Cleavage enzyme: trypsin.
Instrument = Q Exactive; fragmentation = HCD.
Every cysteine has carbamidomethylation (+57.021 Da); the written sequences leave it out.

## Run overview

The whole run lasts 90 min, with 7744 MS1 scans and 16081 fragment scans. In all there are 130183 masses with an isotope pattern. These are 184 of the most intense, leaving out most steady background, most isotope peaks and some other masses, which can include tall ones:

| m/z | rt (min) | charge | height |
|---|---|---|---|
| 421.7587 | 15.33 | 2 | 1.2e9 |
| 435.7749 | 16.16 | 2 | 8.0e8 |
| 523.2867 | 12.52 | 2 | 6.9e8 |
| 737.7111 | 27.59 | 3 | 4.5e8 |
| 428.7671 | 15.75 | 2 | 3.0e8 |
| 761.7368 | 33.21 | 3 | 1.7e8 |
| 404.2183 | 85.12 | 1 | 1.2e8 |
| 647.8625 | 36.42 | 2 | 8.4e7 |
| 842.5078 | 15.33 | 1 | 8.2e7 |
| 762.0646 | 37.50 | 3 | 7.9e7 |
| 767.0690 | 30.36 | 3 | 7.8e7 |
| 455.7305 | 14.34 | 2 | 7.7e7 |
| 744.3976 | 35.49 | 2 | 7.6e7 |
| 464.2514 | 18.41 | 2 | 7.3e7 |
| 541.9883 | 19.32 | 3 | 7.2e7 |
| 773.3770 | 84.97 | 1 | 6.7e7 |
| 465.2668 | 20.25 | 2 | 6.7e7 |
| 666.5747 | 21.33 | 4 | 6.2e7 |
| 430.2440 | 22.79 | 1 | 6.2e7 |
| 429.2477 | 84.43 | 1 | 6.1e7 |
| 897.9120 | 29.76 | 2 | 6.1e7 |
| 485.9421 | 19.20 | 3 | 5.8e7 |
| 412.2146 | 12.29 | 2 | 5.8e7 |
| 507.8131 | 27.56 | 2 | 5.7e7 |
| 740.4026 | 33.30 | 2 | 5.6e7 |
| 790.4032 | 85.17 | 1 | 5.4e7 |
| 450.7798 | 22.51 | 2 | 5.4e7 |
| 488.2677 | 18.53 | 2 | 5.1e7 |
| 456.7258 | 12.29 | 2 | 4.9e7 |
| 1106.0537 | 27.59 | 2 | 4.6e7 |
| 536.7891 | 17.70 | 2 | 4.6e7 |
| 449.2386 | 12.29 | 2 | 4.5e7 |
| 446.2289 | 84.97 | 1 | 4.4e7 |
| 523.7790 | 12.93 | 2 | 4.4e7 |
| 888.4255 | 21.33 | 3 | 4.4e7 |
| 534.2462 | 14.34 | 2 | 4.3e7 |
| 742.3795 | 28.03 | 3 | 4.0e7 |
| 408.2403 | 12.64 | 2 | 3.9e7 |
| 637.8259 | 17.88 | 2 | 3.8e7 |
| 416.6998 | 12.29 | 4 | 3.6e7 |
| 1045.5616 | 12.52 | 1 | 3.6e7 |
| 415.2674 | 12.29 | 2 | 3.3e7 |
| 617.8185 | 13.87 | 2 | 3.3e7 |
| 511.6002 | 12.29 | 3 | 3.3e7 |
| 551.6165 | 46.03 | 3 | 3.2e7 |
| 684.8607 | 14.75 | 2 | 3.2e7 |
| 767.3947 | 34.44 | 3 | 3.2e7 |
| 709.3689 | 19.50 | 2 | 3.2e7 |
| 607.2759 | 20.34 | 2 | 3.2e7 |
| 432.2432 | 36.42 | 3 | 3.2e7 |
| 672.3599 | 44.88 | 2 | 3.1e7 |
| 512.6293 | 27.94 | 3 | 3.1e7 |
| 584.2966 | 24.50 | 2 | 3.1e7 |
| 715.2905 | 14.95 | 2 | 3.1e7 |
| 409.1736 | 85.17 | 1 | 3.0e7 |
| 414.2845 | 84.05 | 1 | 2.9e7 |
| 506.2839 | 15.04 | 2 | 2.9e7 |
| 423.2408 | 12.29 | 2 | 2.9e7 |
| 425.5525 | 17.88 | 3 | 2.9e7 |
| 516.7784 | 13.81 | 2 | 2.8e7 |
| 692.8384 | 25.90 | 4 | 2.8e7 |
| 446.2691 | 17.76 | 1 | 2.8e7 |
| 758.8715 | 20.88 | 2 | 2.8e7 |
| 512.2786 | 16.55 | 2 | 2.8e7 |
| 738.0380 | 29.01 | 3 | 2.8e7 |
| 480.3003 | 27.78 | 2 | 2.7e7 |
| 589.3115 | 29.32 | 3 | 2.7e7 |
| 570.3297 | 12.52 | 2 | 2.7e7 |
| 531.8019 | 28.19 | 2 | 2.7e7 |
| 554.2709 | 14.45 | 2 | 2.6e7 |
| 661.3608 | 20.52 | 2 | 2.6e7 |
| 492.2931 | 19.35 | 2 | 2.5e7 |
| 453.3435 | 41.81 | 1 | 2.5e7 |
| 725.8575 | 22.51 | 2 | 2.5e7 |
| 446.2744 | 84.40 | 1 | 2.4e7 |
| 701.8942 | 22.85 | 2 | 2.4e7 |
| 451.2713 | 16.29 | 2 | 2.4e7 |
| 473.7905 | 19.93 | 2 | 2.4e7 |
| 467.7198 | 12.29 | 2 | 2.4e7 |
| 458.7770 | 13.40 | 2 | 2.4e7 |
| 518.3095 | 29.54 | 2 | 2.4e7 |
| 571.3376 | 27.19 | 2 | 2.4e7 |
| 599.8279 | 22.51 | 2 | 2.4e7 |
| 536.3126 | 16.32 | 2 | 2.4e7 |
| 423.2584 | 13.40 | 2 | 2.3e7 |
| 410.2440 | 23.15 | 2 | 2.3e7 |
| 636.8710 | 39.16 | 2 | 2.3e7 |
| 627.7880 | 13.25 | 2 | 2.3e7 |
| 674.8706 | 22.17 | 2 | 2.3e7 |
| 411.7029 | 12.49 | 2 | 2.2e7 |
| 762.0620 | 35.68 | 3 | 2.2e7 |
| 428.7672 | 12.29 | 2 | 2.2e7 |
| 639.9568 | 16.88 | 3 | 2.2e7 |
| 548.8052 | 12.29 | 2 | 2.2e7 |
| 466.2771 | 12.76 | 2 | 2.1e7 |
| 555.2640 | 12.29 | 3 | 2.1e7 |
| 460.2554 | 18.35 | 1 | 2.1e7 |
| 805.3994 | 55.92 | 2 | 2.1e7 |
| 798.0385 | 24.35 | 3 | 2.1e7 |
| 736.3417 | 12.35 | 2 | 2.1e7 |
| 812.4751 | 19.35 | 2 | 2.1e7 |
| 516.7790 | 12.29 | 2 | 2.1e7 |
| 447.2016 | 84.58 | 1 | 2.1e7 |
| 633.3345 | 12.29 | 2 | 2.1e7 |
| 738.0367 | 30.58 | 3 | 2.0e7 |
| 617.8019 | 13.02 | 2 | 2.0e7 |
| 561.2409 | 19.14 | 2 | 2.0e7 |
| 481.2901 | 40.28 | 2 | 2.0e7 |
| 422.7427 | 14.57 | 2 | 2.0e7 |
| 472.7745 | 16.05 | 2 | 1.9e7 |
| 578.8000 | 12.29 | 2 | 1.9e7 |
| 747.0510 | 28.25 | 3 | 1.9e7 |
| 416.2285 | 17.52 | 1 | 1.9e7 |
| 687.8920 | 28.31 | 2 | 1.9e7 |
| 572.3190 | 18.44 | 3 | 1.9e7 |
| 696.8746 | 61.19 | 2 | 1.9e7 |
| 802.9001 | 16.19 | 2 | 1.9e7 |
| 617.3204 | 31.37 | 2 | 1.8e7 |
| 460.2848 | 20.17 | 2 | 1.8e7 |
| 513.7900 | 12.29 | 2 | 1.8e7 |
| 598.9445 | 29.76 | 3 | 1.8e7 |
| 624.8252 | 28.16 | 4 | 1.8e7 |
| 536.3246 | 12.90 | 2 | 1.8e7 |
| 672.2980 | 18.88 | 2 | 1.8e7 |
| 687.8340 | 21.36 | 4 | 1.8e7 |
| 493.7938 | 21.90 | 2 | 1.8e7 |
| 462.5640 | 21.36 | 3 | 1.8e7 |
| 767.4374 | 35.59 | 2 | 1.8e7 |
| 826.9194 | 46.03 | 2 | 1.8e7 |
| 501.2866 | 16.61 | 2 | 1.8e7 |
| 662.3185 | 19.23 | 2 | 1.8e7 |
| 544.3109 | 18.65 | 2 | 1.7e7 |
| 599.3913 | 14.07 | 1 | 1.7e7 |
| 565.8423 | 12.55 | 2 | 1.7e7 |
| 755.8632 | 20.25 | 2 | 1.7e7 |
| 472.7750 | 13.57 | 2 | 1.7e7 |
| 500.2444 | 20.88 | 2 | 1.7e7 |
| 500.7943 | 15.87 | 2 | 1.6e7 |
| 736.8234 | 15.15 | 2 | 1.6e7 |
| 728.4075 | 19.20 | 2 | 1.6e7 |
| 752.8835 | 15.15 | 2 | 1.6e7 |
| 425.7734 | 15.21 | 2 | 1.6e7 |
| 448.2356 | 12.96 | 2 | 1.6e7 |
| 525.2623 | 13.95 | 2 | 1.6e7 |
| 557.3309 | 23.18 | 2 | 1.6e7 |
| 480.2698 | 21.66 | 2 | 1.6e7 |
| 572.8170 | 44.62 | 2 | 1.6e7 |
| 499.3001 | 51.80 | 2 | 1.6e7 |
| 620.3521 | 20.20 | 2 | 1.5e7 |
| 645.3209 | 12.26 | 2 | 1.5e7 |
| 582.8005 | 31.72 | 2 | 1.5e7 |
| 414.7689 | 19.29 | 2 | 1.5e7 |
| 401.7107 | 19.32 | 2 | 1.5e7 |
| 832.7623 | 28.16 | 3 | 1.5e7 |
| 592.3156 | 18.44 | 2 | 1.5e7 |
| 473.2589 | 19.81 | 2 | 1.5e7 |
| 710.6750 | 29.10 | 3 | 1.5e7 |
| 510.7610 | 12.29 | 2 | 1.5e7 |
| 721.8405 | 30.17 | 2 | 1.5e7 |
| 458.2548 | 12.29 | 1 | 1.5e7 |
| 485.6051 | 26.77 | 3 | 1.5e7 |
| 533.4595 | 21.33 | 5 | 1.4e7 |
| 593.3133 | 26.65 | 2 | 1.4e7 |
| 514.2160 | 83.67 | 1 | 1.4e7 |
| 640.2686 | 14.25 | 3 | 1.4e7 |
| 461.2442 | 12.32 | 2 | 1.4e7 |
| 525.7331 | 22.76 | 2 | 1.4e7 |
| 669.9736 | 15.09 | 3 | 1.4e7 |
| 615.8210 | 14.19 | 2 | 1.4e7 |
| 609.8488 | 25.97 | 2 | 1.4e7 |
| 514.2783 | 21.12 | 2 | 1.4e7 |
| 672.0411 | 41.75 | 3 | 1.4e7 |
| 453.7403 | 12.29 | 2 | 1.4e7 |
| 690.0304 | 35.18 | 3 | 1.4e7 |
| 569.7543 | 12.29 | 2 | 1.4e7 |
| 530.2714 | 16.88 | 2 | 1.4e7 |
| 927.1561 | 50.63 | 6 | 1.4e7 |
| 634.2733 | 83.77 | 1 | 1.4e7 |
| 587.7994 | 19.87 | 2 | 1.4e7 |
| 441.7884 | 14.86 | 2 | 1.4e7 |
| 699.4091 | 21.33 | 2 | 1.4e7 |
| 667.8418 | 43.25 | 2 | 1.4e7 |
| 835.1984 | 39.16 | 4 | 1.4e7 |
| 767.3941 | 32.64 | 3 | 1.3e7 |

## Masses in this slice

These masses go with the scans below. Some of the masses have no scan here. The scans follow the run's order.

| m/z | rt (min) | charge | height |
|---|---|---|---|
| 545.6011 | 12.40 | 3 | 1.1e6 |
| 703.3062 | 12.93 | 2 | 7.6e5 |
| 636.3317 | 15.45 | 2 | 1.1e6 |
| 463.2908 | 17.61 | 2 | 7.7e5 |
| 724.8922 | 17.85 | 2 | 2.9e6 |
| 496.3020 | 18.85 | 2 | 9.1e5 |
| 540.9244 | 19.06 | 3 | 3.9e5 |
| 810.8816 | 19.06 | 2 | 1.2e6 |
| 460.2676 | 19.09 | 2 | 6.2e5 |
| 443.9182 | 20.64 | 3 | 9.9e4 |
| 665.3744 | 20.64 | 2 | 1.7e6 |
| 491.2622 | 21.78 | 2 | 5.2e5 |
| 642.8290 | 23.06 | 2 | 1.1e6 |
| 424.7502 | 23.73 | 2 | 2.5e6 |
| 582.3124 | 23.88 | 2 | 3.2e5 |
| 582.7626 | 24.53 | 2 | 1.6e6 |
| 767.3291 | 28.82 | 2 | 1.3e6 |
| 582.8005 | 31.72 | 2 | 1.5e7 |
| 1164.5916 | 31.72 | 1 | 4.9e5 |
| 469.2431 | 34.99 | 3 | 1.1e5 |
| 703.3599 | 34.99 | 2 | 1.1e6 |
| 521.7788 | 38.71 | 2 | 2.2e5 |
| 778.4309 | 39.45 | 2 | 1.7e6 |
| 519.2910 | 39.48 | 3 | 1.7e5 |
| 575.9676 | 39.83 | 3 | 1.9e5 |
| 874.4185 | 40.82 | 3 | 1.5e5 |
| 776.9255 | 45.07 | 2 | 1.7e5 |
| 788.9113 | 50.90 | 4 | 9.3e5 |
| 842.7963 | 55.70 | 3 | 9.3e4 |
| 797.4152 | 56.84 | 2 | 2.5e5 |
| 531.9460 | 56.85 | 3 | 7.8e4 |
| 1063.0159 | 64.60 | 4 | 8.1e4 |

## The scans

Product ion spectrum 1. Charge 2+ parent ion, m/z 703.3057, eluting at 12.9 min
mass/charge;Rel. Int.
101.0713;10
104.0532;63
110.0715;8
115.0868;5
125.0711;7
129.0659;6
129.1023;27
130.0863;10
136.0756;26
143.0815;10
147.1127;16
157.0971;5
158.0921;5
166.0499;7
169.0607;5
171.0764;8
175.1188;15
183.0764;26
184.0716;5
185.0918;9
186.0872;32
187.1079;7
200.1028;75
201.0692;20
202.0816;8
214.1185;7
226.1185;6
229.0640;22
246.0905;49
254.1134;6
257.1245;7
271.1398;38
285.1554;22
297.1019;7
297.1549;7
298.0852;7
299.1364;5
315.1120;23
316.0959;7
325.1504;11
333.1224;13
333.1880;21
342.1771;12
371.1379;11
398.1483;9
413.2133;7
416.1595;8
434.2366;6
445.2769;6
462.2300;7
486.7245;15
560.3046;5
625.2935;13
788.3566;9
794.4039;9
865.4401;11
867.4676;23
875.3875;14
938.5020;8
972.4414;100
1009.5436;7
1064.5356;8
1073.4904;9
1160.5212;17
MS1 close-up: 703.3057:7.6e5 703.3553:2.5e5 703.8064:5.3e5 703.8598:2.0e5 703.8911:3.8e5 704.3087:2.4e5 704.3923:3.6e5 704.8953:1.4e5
Top candidate: MNSTPSYYEGTR
Posterior probability: 0.99
Labelled peaks: immonium M (104.0532); immonium Y (136.0756); internal PS-CO (157.0971); y1-NH3 (158.0921); y1 (175.1188); internal NS-H2O (184.0716); internal PS (185.0918); internal NS (202.0816); b2-NH3 (229.0640); b2 (246.0905); b3-H2O (315.1120); b3-NH3 (316.0959); b3 (333.1224); y3 (333.1880); b4-H2O (416.1595); y4 (462.2300); y8++ (486.7245); y5 (625.2935); y6 (788.3566); y7 (875.3875); y8 (972.4414); y9 (1073.4904); y10 (1160.5212)
Probably co-isolated: GQVLAAPGSIQTHK [z=2] - y1 (147.1127); b2 (186.0872); b3 (285.1554); y8 (867.4676); y9 (938.5020); y10 (1009.5436)

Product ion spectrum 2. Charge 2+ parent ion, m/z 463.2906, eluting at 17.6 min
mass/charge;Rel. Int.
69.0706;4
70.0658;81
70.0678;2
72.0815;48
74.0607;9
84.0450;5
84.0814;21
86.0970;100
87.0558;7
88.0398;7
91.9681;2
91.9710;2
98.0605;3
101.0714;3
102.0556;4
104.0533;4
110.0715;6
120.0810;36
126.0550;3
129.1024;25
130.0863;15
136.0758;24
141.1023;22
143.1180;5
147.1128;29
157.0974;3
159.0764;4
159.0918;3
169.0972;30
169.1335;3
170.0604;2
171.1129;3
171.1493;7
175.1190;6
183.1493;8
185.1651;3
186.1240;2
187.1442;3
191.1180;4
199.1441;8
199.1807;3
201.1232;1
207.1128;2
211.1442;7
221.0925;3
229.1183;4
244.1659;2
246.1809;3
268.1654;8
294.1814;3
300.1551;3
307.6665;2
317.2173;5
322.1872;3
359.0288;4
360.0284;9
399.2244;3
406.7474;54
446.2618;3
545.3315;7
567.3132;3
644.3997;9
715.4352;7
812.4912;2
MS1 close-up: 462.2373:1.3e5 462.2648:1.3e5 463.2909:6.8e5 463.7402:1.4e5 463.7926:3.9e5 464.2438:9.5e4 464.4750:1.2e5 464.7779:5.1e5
Top candidate: IPAVVEAVK
Posterior probability: 0.99
Labelled peaks: immonium P (70.0658); immonium V (72.0815); immonium E-H2O (84.0450); immonium K-NH3 (84.0814); immonium L/I (86.0970); immonium E (102.0556); y1-H2O (129.1024); y1-NH3 (130.0863); internal PA-CO (141.1023); internal AV-CO (143.1180); y1 (147.1128); internal PA (169.0972); internal AV (171.1129); internal VV-CO (171.1493); a2 (183.1493); internal VV (199.1441); internal VE-CO (201.1232); b2 (211.1442); internal VE (229.1183); y2 (246.1809); internal PAV (268.1654); internal VEA (300.1551); y3 (317.2173); internal AVVE (399.2244); y8++ (406.7474); y4 (446.2618); y5 (545.3315); internal PAVVEA (567.3132); y6 (644.3997); y7 (715.4352); y8 (812.4912)

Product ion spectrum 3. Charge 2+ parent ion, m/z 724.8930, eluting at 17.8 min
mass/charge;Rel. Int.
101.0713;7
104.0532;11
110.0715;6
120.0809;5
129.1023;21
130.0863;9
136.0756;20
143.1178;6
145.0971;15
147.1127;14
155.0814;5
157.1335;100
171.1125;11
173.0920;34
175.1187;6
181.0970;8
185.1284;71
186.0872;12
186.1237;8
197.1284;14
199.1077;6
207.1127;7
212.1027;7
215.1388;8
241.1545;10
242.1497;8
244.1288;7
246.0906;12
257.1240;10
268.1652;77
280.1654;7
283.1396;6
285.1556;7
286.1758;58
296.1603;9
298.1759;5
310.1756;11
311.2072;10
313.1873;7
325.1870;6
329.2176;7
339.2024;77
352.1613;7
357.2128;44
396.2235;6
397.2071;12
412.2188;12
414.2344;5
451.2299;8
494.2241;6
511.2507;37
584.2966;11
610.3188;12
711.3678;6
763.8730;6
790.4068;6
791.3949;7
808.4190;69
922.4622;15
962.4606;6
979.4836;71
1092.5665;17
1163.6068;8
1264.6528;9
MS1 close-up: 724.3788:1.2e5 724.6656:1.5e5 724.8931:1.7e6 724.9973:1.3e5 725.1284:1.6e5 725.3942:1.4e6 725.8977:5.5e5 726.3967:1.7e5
Top candidate: AITAIGNPTVNSYK
Posterior probability: 0.99
Labelled peaks: y1-H2O (129.1023); y1-NH3 (130.0863); immonium Y (136.0756); internal IG-CO (143.1178); internal TA-CO (145.0971); y1 (147.1127); internal TA-H2O (155.0814); a2 (157.1335); internal IG (171.1125); internal TA (173.0920); internal PT-H2O (181.0970); b2 (185.1284); internal IT-H2O (197.1284); internal PT (199.1077); internal NP (212.1027); internal IT (215.1388); internal AIG (242.1497); b3-H2O (268.1652); internal PTV-H2O (280.1654); internal IGN (285.1556); b3 (286.1758); internal PTV (298.1759); y2 (310.1756); a4 (329.2176); b4-H2O (339.2024); b4 (357.2128); y3 (397.2071); internal NPTV (412.2188); y4-NH3 (494.2241); y4 (511.2507); y5 (610.3188); y6 (711.3678); y7-H2O (790.4068); y7-NH3 (791.3949); y7 (808.4190); y8 (922.4622); y9-NH3 (962.4606); y9 (979.4836); y10 (1092.5665); y11 (1163.6068); y12 (1264.6528)

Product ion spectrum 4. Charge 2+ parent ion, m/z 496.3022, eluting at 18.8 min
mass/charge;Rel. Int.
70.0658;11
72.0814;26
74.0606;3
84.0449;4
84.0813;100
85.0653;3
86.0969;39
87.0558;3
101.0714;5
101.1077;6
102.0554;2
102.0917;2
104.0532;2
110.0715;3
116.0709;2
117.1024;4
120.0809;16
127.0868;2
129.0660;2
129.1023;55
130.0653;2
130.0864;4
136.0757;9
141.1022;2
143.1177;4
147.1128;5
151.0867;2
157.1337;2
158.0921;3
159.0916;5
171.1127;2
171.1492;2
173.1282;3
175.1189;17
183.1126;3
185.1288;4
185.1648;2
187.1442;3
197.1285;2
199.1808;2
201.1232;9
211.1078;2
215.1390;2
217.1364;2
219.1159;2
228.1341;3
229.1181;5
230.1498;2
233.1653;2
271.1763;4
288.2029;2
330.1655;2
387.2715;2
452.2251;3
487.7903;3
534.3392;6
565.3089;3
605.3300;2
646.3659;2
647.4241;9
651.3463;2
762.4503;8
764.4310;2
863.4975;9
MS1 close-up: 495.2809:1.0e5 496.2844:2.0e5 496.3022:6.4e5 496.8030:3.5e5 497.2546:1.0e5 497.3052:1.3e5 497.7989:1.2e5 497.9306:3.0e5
Top candidate: KTDLFVLR
Posterior probability: 0.99
Labelled peaks: immonium V (72.0814); immonium T (74.0606); immonium K-NH3 (84.0813); immonium L/I (86.0969); a1 (101.1077); immonium F (120.0809); y1-NH3 (158.0921); y1 (175.1189); b2 (230.1498); y2-NH3 (271.1763); y2 (288.2029); internal TDL (330.1655); y3 (387.2715); precursor-NH3++ (487.7903); y4 (534.3392); b5 (605.3300); y5 (647.4241); y6 (762.4503); y7 (863.4975)

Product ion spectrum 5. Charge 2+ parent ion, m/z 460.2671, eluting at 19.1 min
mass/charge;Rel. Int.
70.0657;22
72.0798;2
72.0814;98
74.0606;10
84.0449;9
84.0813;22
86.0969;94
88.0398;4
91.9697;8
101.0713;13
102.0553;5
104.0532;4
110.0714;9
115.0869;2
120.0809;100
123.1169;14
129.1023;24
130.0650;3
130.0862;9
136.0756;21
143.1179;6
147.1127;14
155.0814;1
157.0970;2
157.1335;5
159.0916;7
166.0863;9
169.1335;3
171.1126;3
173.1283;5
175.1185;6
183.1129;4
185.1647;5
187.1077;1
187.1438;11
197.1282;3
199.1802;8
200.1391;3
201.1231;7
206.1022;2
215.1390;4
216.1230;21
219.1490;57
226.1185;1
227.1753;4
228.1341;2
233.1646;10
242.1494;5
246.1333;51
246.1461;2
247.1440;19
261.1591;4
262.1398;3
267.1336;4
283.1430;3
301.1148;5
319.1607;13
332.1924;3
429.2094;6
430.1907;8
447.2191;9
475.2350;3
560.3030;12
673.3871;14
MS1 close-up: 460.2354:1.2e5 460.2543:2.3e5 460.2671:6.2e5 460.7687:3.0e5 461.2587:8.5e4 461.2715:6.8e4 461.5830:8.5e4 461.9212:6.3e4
Top candidate: VFLIQGDK
Posterior probability: 0.95
Labelled peaks: immonium V (72.0814); immonium Q-NH3 (84.0449); immonium K-NH3 (84.0813); immonium L/I (86.0969); immonium D (88.0398); immonium Q (101.0713); immonium F (120.0809); y1-H2O (129.1023); y1-NH3 (130.0862); y1 (147.1127); internal LI-CO (199.1802); a2 (219.1490); internal LI (227.1753); internal FL-CO (233.1646); internal IQ (242.1494); b2 (247.1440); internal FL (261.1591); y2 (262.1398); internal QGD (301.1148); y3 (319.1607); y4-H2O (429.2094); y4-NH3 (430.1907); y4 (447.2191); y5 (560.3030); y6 (673.3871)

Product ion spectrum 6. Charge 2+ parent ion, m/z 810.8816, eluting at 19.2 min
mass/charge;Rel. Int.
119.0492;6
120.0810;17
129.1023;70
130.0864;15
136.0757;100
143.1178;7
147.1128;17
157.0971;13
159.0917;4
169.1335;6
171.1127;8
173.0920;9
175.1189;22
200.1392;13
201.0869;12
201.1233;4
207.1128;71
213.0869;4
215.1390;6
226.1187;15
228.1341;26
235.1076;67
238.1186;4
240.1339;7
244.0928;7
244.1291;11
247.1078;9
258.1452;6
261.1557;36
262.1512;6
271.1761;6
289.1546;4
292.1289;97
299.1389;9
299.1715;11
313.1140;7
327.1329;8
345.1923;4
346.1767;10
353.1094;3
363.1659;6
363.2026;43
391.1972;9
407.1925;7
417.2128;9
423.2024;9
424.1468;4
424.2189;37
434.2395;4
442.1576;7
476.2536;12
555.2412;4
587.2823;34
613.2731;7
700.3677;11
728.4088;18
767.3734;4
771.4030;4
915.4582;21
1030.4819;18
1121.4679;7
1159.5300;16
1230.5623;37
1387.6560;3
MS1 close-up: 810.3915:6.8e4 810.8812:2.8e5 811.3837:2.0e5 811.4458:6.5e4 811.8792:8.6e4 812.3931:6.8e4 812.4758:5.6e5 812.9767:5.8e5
Top candidate: YAGVAEDGSALYYNK
Posterior probability: 0.99
Labelled peaks: y1-H2O (129.1023); y1-NH3 (130.0864); immonium Y (136.0757); internal VA-CO (143.1178); y1 (147.1128); internal GV (157.0971); internal VA (171.1127); internal AE-CO (173.0920); internal AE (201.0869); a2 (207.1128); internal AGV (228.1341); b2 (235.1076); y2-NH3 (244.1291); y2 (261.1557); b3 (292.1289); internal YY-CO (299.1389); internal AGVA (299.1715); internal YY (327.1329); a4 (363.2026); b4 (391.1972); y3-NH3 (407.1925); y3 (424.2189); y4 (587.2823); y5 (700.3677); y6 (771.4030); y8 (915.4582); y9 (1030.4819); y10 (1159.5300); y11 (1230.5623)

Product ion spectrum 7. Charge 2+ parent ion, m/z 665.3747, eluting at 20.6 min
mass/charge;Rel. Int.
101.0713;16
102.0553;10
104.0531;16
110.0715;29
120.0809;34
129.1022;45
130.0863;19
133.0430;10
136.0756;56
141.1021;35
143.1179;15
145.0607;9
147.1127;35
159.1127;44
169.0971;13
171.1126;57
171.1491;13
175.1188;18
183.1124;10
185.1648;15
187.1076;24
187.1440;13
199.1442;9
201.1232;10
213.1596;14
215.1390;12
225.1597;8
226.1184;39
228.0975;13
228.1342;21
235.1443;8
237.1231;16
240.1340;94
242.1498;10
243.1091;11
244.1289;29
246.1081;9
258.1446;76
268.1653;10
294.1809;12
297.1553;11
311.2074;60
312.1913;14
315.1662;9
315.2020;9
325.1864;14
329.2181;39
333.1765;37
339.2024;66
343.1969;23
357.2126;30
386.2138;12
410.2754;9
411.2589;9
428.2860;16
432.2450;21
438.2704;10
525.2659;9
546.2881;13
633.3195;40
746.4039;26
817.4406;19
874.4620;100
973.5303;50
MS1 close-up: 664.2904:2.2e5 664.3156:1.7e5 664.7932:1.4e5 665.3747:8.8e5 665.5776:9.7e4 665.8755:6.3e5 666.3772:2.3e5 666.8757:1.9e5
Top candidate: LGSVVGAISNVGEK
Posterior probability: 0.99
Labelled peaks: immonium E (102.0553); y1-H2O (129.1022); y1-NH3 (130.0863); a2 (143.1179); internal GS (145.0607); y1 (147.1127); internal SV-CO (159.1127); internal SV-H2O (169.0971); b2 (171.1126); internal VV-CO (171.1491); internal IS-H2O (183.1124); internal SV (187.1076); internal VV (199.1442); internal IS (201.1232); internal GSV-H2O (226.1184); internal VGA (228.1342); b3-H2O (240.1340); internal GAI (242.1498); internal GSV (244.1289); b3 (258.1446); y3-H2O (315.1662); a4 (329.2181); y3 (333.1765); b4-H2O (339.2024); internal GSVV (343.1969); b4 (357.2126); y4 (432.2450); b5-H2O (438.2704); y5 (546.2881); y6 (633.3195); y7 (746.4039); y8 (817.4406); y9 (874.4620); y10 (973.5303)

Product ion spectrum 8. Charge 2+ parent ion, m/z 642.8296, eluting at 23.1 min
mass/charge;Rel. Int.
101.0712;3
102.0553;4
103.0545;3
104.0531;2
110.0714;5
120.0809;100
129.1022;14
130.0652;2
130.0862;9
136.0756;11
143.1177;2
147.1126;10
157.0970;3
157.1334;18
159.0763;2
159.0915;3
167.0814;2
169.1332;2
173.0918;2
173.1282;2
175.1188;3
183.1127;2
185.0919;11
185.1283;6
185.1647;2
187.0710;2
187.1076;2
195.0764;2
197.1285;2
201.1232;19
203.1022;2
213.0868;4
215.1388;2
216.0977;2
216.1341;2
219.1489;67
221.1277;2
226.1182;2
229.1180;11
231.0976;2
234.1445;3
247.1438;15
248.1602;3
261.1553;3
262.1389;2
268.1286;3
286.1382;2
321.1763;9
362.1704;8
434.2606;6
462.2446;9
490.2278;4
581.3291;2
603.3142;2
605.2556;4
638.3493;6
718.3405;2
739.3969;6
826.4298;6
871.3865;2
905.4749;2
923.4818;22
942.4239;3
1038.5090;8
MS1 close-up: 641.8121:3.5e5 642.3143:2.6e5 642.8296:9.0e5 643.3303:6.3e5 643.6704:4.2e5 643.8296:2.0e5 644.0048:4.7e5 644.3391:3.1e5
Top candidate: FVDPSTGFISSK
Posterior probability: 0.99
Labelled peaks: immonium F (120.0809); y1-H2O (129.1022); y1-NH3 (130.0862); y1 (147.1126); internal PS-CO (157.0970); internal TG (159.0763); internal PS-H2O (167.0814); internal IS-CO (173.1282); internal IS-H2O (183.1127); internal PS (185.0919); internal IS (201.1232); internal DP (213.0868); y2-H2O (216.1341); a2 (219.1489); y2 (234.1445); b2 (247.1438); internal PST-H2O (268.1286); internal PST (286.1382); y3 (321.1763); b3 (362.1704); y4 (434.2606); y9++ (462.2446); internal PSTGF (490.2278); y5 (581.3291); internal PSTGFI (603.3142); y6 (638.3493); y7 (739.3969); y8 (826.4298); y9-H2O (905.4749); y9 (923.4818); y10 (1038.5090)

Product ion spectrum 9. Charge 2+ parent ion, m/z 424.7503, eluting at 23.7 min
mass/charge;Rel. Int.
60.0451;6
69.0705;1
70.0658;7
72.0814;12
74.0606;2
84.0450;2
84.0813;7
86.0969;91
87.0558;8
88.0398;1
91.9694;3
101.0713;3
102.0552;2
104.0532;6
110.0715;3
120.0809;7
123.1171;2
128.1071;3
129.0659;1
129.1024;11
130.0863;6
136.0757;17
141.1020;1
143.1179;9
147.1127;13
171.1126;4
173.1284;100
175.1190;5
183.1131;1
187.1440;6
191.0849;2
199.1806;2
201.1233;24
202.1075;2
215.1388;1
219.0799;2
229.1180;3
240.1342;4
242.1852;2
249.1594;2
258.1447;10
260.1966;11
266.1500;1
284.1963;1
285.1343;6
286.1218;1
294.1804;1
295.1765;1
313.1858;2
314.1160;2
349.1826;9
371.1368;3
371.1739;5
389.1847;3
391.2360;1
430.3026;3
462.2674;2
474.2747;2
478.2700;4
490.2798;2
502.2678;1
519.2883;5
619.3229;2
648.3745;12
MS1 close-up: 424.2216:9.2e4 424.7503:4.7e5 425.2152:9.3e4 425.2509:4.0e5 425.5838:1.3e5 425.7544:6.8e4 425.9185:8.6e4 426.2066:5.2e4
Top candidate: SLGLSMLK
Posterior probability: 0.99
Labelled peaks: a1 (60.0451); immonium K-NH3 (84.0813); immonium L/I (86.0969); immonium M (104.0532); y1-H2O (129.1024); y1-NH3 (130.0863); internal LG-CO (143.1179); y1 (147.1127); internal LG (171.1126); a2 (173.1284); b2-H2O (183.1131); internal SM-CO (191.0849); b2 (201.1233); internal SM (219.0799); b3-H2O (240.1342); y2-H2O (242.1852); b3 (258.1447); y2 (260.1966); internal LGL (284.1963); internal GLSM (389.1847); y3 (391.2360); y4 (478.2700); y6 (648.3745)

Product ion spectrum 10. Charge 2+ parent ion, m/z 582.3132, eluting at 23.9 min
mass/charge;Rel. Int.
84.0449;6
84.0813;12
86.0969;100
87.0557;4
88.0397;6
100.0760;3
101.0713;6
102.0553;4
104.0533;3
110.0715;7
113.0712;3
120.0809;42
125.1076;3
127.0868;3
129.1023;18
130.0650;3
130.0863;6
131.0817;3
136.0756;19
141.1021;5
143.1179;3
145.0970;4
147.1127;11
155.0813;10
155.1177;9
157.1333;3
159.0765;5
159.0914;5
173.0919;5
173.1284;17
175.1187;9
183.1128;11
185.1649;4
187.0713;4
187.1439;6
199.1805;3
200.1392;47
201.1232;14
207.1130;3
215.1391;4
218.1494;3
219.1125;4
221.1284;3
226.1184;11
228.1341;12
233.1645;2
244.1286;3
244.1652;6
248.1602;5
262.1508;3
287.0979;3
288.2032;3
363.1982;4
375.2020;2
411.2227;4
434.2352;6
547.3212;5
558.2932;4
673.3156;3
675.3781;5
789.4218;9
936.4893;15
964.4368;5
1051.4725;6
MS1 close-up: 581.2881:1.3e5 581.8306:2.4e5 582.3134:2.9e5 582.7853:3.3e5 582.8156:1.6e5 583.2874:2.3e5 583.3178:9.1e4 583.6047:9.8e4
Top candidate: NIFNQLATSR
Posterior probability: 0.99
Labelled peaks: immonium Q-NH3 (84.0449); immonium L/I (86.0969); a1 (87.0557); immonium Q (101.0713); immonium F (120.0809); internal AT-CO (145.0970); internal AT-H2O (155.0813); internal AT (173.0919); y1 (175.1187); a2 (200.1392); b2 (228.1341); y2 (262.1508); y3 (363.1982); b3 (375.2020); y4 (434.2352); y5 (547.3212); y6 (675.3781); y7 (789.4218); y8 (936.4893)
Probably co-isolated: LSGSFDFYTK [z=2] - y1 (147.1127); b2 (201.1232); y2 (248.1602); y3 (411.2227); y4 (558.2932); y5 (673.3156); y8 (964.4368); y9 (1051.4725)

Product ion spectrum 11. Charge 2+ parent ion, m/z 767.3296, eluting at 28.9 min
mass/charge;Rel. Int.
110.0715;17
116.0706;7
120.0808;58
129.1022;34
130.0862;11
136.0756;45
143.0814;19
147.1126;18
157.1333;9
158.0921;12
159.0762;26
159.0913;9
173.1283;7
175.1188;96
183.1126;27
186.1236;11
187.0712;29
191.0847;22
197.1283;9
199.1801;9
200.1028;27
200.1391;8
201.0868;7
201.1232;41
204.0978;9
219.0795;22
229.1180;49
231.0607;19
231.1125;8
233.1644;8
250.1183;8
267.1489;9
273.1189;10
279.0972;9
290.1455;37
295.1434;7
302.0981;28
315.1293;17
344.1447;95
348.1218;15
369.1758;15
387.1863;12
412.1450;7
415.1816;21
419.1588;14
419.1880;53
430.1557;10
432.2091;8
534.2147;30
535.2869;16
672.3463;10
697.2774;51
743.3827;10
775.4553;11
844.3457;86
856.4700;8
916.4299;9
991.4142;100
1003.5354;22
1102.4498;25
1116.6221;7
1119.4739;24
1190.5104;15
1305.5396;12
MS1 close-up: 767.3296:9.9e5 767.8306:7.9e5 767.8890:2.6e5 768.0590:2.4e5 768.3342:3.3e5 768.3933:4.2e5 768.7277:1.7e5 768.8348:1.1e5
Top candidate: LDDAQFFYDEDR
Posterior probability: 0.99
Labelled peaks: immonium F (120.0808); immonium Y (136.0756); y1-NH3 (158.0921); internal DA-CO (159.0762); y1 (175.1188); internal DA (187.0712); internal AQ (200.1028); a2 (201.1232); b2 (229.1180); internal DD (231.0607); internal FF-CO (267.1489); y2-NH3 (273.1189); internal YD (279.0972); y2 (290.1455); internal FF (295.1434); internal DDA (302.0981); internal DAQ (315.1293); b3 (344.1447); a4 (387.1863); b4 (415.1816); y3 (419.1880); internal DDAQ (430.1557); y4 (534.2147); y5 (697.2774); y6 (844.3457); y7 (991.4142); y8-NH3 (1102.4498); y8 (1119.4739); y9 (1190.5104); y10 (1305.5396)

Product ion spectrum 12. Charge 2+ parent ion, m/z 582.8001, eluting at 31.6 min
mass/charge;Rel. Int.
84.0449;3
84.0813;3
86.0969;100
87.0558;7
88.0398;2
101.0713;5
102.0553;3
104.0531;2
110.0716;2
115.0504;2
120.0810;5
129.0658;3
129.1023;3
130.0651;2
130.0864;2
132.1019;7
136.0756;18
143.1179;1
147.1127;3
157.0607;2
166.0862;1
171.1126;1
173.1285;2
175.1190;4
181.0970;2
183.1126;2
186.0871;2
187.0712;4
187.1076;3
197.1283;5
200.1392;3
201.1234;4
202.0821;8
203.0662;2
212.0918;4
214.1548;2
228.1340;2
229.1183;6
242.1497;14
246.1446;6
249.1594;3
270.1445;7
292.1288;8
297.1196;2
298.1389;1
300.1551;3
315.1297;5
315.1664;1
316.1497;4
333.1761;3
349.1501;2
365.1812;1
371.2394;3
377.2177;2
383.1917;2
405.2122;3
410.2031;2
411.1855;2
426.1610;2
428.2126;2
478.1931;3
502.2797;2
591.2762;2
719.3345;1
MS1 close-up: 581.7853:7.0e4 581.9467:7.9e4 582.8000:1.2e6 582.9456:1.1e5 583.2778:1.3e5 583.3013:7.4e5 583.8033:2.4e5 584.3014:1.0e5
Top candidate: GAIYQGEISNL
Posterior probability: 0.99
Labelled peaks: immonium E-H2O (84.0449); immonium L/I (86.0969); immonium N (87.0558); a2 (101.0713); immonium E (102.0553); b2 (129.0658); y1 (132.1019); immonium Y (136.0756); internal IS-CO (173.1285); internal IS-H2O (183.1126); internal QG (186.0871); internal GE (187.0712); internal IS (201.1234); internal SN (202.0821); a3 (214.1548); y2-H2O (228.1340); y2-NH3 (229.1183); b3 (242.1497); y2 (246.1446); internal YQ (292.1288); internal QGE-H2O (297.1196); internal GEI (300.1551); internal QGE (315.1297); y3-H2O (315.1664); y3-NH3 (316.1497); y3 (333.1761); internal YQG (349.1501); a4 (377.2177); b4 (405.2122); internal QGEI (428.2126); internal YQGE (478.1931); b7 (719.3345)

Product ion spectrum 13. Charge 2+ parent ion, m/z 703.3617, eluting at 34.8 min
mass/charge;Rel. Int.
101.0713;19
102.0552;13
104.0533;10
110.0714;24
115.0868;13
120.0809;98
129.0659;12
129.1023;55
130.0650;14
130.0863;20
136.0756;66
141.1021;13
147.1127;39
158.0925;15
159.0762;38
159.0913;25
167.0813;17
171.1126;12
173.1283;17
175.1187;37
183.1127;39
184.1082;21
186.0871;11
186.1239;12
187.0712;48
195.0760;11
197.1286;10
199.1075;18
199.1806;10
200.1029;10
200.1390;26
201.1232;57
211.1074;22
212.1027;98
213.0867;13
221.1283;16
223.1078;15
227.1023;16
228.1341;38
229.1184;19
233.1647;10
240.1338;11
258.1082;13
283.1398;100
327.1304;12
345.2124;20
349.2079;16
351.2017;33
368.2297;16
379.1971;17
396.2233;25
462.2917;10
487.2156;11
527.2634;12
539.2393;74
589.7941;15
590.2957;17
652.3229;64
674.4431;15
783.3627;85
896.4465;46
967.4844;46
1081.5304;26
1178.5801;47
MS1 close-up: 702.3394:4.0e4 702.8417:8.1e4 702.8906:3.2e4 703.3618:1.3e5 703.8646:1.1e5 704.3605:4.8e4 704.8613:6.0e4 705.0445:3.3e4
Top candidate: INPNALMIGFCR
Posterior probability: 0.99
Labelled peaks: immonium M (104.0533); immonium F (120.0809); y1-NH3 (158.0925); y1 (175.1187); a2 (200.1390); b2-NH3 (211.1074); b2 (228.1341); internal PNA (283.1398); internal PNAL (396.2233); internal PNALM (527.2634); y4 (539.2393); y10++ (589.7941); y10++ iso1 (590.2957); y5 (652.3229); y6 (783.3627); y7 (896.4465); y8 (967.4844); y9 (1081.5304); y10 (1178.5801)

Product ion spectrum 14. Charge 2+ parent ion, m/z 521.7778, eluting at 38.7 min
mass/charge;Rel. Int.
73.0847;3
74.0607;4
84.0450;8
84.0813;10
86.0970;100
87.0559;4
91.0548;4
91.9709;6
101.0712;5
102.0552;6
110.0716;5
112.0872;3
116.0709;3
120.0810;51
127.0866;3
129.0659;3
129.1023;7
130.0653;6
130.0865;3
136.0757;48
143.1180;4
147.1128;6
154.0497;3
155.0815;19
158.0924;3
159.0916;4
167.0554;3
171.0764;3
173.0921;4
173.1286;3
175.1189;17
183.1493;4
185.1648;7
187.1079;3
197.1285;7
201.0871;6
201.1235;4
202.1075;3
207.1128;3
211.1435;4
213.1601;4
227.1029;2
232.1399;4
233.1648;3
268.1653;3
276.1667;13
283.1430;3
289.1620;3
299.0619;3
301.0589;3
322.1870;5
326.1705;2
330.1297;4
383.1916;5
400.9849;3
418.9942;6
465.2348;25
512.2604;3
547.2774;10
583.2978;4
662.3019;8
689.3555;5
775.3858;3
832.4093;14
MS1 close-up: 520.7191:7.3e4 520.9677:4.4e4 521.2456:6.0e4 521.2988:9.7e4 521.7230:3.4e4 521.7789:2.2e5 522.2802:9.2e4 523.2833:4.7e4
Top candidate: IPGIDWWR
Posterior probability: 0.99
Labelled peaks: immonium L/I (86.0970); immonium R-NH3 (112.0872); y1-NH3 (158.0924); immonium W (159.0916); y1 (175.1189); a2 (183.1493); b2 (211.1435); b3 (268.1653); internal PGID (383.1916); y7++ (465.2348); y3 (547.2774); y4 (662.3019); y5 (775.3858); y6 (832.4093)

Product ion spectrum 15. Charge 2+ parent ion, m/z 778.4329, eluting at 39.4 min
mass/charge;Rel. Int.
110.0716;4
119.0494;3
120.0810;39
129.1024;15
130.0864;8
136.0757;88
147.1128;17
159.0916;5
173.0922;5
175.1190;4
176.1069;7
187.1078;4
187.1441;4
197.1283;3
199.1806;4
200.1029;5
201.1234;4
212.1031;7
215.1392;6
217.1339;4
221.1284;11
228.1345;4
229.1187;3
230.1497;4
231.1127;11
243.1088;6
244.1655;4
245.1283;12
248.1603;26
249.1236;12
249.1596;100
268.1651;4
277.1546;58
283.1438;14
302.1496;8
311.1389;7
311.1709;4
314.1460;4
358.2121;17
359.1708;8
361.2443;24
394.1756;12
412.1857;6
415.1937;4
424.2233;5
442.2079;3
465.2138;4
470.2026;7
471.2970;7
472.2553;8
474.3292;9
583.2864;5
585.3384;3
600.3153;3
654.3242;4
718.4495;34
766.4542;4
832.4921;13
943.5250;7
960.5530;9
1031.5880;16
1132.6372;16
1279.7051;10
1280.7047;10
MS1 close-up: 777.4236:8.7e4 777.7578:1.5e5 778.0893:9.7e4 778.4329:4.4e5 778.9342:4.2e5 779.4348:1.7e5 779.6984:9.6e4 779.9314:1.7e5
Top candidate: IYFTAQNPFIITK
Posterior probability: 0.99
Labelled peaks: immonium F (120.0810); y1-H2O (129.1024); y1-NH3 (130.0864); immonium Y (136.0757); y1 (147.1128); internal TA (173.0922); internal IT-CO (187.1441); internal IT-H2O (197.1283); internal AQ (200.1029); internal NP (212.1031); internal IT (215.1392); internal PF-CO (217.1339); internal FT-CO (221.1284); y2-H2O (230.1497); internal FT-H2O (231.1127); internal QN (243.1088); internal PF (245.1283); y2 (248.1603); internal FT (249.1236); a2 (249.1596); b2 (277.1546); internal YF-CO (283.1438); internal YF (311.1389); internal AQN (314.1460); internal PFI (358.2121); internal NPF (359.1708); y3 (361.2443); internal YFT-H2O (394.1756); internal YFT (412.1857); internal TAQN (415.1937); b3 (424.2233); internal PFII (471.2970); internal NPFI (472.2553); y4 (474.3292); y6 (718.4495); y7 (832.4921); y8-NH3 (943.5250); y8 (960.5530); y9 (1031.5880); y10 (1132.6372); y11 (1279.7051); y11 iso1 (1280.7047)

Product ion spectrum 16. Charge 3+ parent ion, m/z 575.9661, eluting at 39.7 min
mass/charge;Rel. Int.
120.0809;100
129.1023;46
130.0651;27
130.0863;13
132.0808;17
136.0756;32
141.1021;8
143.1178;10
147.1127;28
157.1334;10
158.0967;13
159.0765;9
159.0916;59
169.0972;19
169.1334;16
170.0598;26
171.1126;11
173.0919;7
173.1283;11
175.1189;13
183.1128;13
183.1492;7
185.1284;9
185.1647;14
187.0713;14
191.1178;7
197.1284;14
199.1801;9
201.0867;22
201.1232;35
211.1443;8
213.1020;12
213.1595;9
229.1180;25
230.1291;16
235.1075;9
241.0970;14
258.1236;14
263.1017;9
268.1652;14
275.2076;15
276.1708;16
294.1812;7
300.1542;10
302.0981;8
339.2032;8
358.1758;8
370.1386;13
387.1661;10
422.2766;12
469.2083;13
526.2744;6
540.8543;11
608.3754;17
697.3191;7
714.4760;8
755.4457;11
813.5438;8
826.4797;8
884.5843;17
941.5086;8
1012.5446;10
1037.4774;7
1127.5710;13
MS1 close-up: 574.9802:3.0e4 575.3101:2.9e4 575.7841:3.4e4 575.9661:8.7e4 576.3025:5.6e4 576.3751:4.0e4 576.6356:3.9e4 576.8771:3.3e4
Top candidate: WAEVLDADAFSVFKK
Posterior probability: 0.99
Labelled peaks: immonium F (120.0809); y1-H2O (129.1023); y1-NH3 (130.0863); y1 (147.1127); immonium W (159.0916); a2 (230.1291); b2 (258.1236); y2 (275.2076); internal AEV (300.1542); internal DAD (302.0981); b3 (387.1661); y3 (422.2766); y5 (608.3754); y6 (755.4457); y7 (826.4797); y8 (941.5086); y9 (1012.5446); y10 (1127.5710)

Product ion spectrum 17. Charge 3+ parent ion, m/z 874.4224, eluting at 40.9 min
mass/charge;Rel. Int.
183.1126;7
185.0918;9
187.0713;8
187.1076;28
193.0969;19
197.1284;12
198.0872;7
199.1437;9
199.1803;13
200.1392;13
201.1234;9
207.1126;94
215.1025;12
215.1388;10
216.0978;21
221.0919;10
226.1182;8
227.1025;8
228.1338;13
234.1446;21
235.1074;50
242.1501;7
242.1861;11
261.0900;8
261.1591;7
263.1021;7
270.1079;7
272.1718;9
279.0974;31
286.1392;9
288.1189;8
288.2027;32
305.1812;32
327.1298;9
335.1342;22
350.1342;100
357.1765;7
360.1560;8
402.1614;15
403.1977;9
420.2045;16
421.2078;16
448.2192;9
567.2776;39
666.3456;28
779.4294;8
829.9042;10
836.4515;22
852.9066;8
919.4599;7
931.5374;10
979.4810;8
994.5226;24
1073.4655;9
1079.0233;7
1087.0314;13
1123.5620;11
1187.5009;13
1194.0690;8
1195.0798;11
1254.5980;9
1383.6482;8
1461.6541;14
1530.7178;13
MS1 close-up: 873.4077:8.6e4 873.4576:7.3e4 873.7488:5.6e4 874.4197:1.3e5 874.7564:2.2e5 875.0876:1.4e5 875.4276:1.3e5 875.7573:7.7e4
Top candidate: AYDVNTGEIKFEMEGTGLVFDASK
Posterior probability: 0.99
Labelled peaks: internal GE (187.0713); internal DV-CO (187.1076); internal NT-H2O (198.0872); a2 (207.1126); internal DV (215.1025); internal NT (216.0978); y2 (234.1446); b2 (235.1074); internal IK (242.1861); internal EM (261.0900); internal FD (263.1021); internal TGE-H2O (270.1079); internal YD (279.0974); internal TGE (288.1189); y3 (305.1812); b3 (350.1342); internal NTGE (402.1614); y4 (420.2045); y5 (567.2776); y6 (666.3456); y7 (779.4294); y15++ (829.9042); y8 (836.4515); y18++ (979.4810); y10 (994.5226); y20++ (1087.0314); y11 (1123.5620); y22++ (1194.0690); y12 (1254.5980); y13 (1383.6482); y14 (1530.7178)

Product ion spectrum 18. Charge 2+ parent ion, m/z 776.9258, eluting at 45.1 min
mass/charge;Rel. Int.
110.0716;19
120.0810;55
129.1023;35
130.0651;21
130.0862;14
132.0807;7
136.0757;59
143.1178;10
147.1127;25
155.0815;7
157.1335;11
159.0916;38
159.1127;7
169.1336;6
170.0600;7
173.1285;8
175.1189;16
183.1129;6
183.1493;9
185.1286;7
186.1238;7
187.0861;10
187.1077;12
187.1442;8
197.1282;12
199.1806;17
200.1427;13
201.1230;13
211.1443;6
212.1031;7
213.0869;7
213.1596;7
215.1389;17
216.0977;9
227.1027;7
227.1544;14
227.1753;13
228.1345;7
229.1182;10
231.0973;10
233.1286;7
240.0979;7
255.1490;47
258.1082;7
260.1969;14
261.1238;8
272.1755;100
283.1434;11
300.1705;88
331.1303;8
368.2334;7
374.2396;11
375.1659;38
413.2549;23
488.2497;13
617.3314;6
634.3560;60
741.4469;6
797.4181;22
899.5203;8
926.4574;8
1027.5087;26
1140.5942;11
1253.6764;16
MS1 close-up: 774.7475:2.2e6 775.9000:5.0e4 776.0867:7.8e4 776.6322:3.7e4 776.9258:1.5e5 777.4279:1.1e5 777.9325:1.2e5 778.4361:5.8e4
Top candidate: WLLLTEYPYNIK
Posterior probability: 0.99
Labelled peaks: y1-H2O (129.1023); y1-NH3 (130.0862); immonium Y (136.0757); y1 (147.1127); immonium W (159.0916); internal LT-CO (187.1442); internal LT-H2O (197.1282); internal LL-CO (199.1806); internal TE-H2O (213.0869); internal LT (215.1389); internal LL (227.1753); internal NI (228.1345); internal TE (231.0973); internal YP-CO (233.1286); y2 (260.1969); internal YP (261.1238); a2 (272.1755); b2 (300.1705); y3 (374.2396); internal PYN (375.1659); b3 (413.2549); internal PYNI (488.2497); y5-NH3 (617.3314); y5 (634.3560); y6 (797.4181); y7 (926.4574); y8 (1027.5087); y9 (1140.5942); y10 (1253.6764)

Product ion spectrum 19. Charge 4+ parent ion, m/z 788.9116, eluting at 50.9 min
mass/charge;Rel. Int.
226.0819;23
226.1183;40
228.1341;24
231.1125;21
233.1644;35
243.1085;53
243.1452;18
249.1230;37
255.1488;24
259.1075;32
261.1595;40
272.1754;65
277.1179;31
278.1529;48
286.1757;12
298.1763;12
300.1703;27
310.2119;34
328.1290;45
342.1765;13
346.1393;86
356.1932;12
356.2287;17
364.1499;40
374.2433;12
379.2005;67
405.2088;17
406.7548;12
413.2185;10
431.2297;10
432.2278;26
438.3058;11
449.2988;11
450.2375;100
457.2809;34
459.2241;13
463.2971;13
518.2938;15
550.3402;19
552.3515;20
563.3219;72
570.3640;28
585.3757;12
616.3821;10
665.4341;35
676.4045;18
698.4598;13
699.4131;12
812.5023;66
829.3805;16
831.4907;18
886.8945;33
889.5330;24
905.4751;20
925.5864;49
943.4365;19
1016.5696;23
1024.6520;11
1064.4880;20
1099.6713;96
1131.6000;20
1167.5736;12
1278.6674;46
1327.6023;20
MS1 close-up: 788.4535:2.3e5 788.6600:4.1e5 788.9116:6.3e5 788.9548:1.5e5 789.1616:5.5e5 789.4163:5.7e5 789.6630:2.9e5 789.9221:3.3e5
Top candidate: LNKPVIFLVNQLDSDKCDFDNLIATMK isolated at M+1
Posterior probability: 0.98
Labelled peaks: b2 (228.1341); y2 (278.1529); internal IAT (286.1757); internal PVI (310.2119); internal VNQ (342.1765); internal NQL (356.1932); b3 (356.2287); internal IFL (374.2433); y3 (379.2005); b7++ (406.7548); y4-H2O (432.2278); internal KPVI (438.3058); y4 (450.2375); internal PVIF (457.2809); b8++ (463.2971); b5 (552.3515); y5 (563.3219); internal PVIFL (570.3640); b6 (665.4341); y6 (676.4045); b7 (812.5023); y14++ (829.3805); y15++ (886.8945); y8 (905.4751); b8 (925.5864); y16++ (943.4365); b9 (1024.6520); y18++ (1064.4880); y10 (1167.5736); y11 (1327.6023)

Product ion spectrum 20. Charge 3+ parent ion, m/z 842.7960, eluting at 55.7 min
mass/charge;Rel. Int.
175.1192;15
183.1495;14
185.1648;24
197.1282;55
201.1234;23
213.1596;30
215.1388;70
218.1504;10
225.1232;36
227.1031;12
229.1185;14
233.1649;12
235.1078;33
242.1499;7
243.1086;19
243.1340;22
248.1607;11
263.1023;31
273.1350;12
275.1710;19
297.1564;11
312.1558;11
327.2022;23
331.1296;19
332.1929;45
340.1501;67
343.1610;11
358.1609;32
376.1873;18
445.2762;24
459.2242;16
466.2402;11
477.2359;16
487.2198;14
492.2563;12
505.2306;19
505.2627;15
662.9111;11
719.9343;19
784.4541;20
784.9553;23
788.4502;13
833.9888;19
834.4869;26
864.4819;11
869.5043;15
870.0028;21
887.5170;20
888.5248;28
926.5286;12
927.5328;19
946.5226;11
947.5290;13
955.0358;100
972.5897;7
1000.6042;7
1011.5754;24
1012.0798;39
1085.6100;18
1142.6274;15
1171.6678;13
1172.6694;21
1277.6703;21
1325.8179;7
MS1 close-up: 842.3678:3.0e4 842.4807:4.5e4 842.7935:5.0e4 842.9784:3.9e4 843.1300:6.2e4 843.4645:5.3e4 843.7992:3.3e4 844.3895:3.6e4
Top candidate: EIDFLGNAVENPVRPFVAILGGAK
Posterior probability: 0.99
Labelled peaks: internal PV (197.1282); y2-NH3 (201.1234); a2 (215.1388); y2 (218.1504); b2-H2O (225.1232); internal ID (229.1185); internal DF-CO (235.1078); internal GNA (243.1086); b2 (243.1340); internal DF (263.1023); y3 (275.1710); y4 (332.1929); b3-H2O (340.1501); internal VEN (343.1610); b3 (358.1609); internal IDF (376.1873); y5 (445.2762); a4 (477.2359); b4-H2O (487.2198); b4 (505.2306); y13++ (662.9111); y14++ (719.9343); y15++ (784.4541); y15++ iso1 (784.9553); y16++ (833.9888); y16++ iso1 (834.4869); y17++ (869.5043); y17++ iso1 (870.0028); y18++ (926.5286); y19-NH3++ (946.5226); y19++ (955.0358); y10 (972.5897); y20++ (1011.5754); y20++ iso1 (1012.0798); y22++ (1142.6274)

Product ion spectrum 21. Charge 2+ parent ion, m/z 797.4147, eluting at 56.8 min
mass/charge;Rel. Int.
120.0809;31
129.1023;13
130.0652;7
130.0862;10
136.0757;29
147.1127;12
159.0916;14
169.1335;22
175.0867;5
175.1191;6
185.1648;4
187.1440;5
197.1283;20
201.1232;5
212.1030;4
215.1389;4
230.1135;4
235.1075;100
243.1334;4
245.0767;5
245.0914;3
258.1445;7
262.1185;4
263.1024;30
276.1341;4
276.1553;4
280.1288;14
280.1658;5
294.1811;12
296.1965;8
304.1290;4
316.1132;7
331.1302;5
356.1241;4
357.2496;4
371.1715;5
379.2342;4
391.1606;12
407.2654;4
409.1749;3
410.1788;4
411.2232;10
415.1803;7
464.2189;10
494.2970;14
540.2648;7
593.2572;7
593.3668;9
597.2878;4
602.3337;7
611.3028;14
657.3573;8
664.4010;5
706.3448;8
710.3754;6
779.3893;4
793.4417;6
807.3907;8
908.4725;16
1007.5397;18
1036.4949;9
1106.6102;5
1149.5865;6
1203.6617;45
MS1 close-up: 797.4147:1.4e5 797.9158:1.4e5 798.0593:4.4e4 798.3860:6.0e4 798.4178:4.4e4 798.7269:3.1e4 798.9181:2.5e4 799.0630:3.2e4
Top candidate: DFQPVVDEAVSLFK
Posterior probability: 0.99
Labelled peaks: immonium F (120.0809); y1-H2O (129.1023); y1-NH3 (130.0862); y1 (147.1127); internal PV-CO (169.1335); internal PV (197.1283); internal SL (201.1232); a2 (235.1075); internal DE (245.0767); b2-H2O (245.0914); internal AVS (258.1445); b2 (263.1024); internal FQ (276.1341); y2 (294.1811); internal PVV (296.1965); internal DEA (316.1132); b3 (391.1606); y3 (407.2654); internal PVVD (411.2232); internal VDEA (415.1803); y4 (494.2970); internal PVVDE (540.2648); y5 (593.3668); y11++ (602.3337); internal PVVDEA (611.3028); y12-H2O++ (657.3573); y6 (664.4010); y7 (793.4417); y8 (908.4725); y9 (1007.5397); y10 (1106.6102); y11 (1203.6617)

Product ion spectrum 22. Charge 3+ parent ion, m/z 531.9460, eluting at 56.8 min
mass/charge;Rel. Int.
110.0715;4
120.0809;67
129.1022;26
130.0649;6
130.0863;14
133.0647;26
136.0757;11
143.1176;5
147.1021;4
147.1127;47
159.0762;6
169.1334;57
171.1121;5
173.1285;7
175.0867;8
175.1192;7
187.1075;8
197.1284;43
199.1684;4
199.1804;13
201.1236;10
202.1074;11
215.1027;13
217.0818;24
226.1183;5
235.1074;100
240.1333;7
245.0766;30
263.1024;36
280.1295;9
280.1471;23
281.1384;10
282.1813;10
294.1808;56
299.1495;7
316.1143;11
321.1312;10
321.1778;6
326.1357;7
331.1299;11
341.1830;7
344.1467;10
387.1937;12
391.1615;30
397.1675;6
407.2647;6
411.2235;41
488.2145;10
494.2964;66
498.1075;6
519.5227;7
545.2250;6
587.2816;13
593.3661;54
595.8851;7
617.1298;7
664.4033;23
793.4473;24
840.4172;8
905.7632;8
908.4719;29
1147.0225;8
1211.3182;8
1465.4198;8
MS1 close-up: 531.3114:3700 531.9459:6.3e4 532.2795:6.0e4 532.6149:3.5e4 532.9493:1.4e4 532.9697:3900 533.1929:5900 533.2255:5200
The same neutral mass as scan 21, in a different charge state and at about the same time. Shared peaks include scan 21's y1, y2, y3, y4, y5, y6, y7 and y8.
Top candidate: DFQPVVDEAVSLFK
Posterior probability: 0.99
Labelled peaks: immonium F (120.0809); y1-H2O (129.1022); y1-NH3 (130.0863); internal AV-CO (143.1176); y1 (147.1127); internal PV-CO (169.1334); internal AV (171.1121); internal SL-CO (173.1285); internal VS (187.1075); internal PV (197.1284); internal SL (201.1236); internal VD (215.1027); internal DE-CO (217.0818); internal QP (226.1183); a2 (235.1074); internal DE (245.0766); b2 (263.1024); y2 (294.1808); internal DEA (316.1143); internal VDE-H2O (326.1357); internal VDE (344.1467); b3 (391.1615); y3 (407.2647); internal PVVD (411.2235); b4 (488.2145); y4 (494.2964); b5 (587.2816); y5 (593.3661); y6 (664.4033); y7 (793.4473); y8 (908.4719)

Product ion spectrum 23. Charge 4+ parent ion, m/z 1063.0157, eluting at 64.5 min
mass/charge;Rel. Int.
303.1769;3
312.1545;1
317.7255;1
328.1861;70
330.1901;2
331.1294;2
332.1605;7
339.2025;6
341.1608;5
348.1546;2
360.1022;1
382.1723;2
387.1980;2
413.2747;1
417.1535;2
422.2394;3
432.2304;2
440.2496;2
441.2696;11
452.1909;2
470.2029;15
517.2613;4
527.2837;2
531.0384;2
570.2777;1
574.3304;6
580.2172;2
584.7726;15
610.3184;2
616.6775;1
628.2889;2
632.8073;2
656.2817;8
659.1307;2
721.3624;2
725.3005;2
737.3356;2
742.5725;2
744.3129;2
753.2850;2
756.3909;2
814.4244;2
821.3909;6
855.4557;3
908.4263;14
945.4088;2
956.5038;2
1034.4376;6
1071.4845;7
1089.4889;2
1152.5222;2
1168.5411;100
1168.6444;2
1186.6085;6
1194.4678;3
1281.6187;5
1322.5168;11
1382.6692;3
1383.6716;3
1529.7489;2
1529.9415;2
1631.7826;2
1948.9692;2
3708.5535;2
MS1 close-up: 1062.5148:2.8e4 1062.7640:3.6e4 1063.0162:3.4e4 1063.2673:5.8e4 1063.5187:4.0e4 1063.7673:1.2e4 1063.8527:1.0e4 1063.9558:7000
Top candidate: DLVIPGWEWSYQCQPQITSTQVTFTIPYSSCGTIQR isolated at M+2
Posterior probability: 0.85
Labelled peaks: y2 (303.1769); b3 (328.1861); internal PQI (339.2025); internal PGW (341.1608); internal PYS (348.1546); a4 (413.2747); internal QCQ (417.1535); internal PQIT (440.2496); b4 (441.2696); internal PGWE (470.2029); internal PQITS (527.2837); y5 (574.3304); internal YQCQ (580.2172); y10++ (584.7726); y11-NH3++ (632.8073); internal PGWEW (656.2817); y7 (821.3909); y8 (908.4263); y9 (1071.4845); y10 (1168.5411); y11 (1281.6187); y12 (1382.6692); y12 iso1 (1383.6716); y13 (1529.7489)

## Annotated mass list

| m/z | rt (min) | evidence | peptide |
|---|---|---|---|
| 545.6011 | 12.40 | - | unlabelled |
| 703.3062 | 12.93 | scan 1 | MNSTPSYYEGTR |
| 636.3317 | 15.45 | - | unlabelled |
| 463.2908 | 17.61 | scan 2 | IPAVVEAVK |
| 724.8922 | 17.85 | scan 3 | AITAIGNPTVNSYK |
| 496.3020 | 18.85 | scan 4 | KTDLFVLR |
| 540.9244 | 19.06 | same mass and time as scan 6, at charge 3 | YAGVAEDGSALYYNK |
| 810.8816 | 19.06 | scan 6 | YAGVAEDGSALYYNK |
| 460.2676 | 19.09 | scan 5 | VFLIQGDK |
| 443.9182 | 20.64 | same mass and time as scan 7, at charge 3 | LGSVVGAISNVGEK |
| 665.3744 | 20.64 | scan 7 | LGSVVGAISNVGEK |
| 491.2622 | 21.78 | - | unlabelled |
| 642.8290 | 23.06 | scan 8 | FVDPSTGFISSK |
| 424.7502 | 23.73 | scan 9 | SLGLSMLK |
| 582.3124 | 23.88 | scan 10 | NIFNQLATSR |
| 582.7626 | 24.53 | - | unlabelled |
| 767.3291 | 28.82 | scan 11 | LDDAQFFYDEDR |
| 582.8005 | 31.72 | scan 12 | GAIYQGEISNL |
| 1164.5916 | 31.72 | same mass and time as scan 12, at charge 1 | GAIYQGEISNL |
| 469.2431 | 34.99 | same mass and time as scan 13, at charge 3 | INPNALMIGFCR |
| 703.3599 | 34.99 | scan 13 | INPNALMIGFCR |
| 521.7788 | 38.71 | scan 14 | IPGIDWWR |
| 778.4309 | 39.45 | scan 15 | IYFTAQNPFIITK |
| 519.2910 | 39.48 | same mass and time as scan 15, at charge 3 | IYFTAQNPFIITK |
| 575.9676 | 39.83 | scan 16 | WAEVLDADAFSVFKK |
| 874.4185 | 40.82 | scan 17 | AYDVNTGEIKFEMEGTGLVFDASK |
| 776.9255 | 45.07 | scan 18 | WLLLTEYPYNIK |
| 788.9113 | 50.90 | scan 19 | LNKPVIFLVNQLDSDKCDFDNLIATMK isolated at M+1 |
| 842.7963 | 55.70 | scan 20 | EIDFLGNAVENPVRPFVAILGGAK |
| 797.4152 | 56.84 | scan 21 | DFQPVVDEAVSLFK |
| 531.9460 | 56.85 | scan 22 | DFQPVVDEAVSLFK |
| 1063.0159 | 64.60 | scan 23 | DLVIPGWEWSYQCQPQITSTQVTFTIPYSSCGTIQR isolated at M+2 |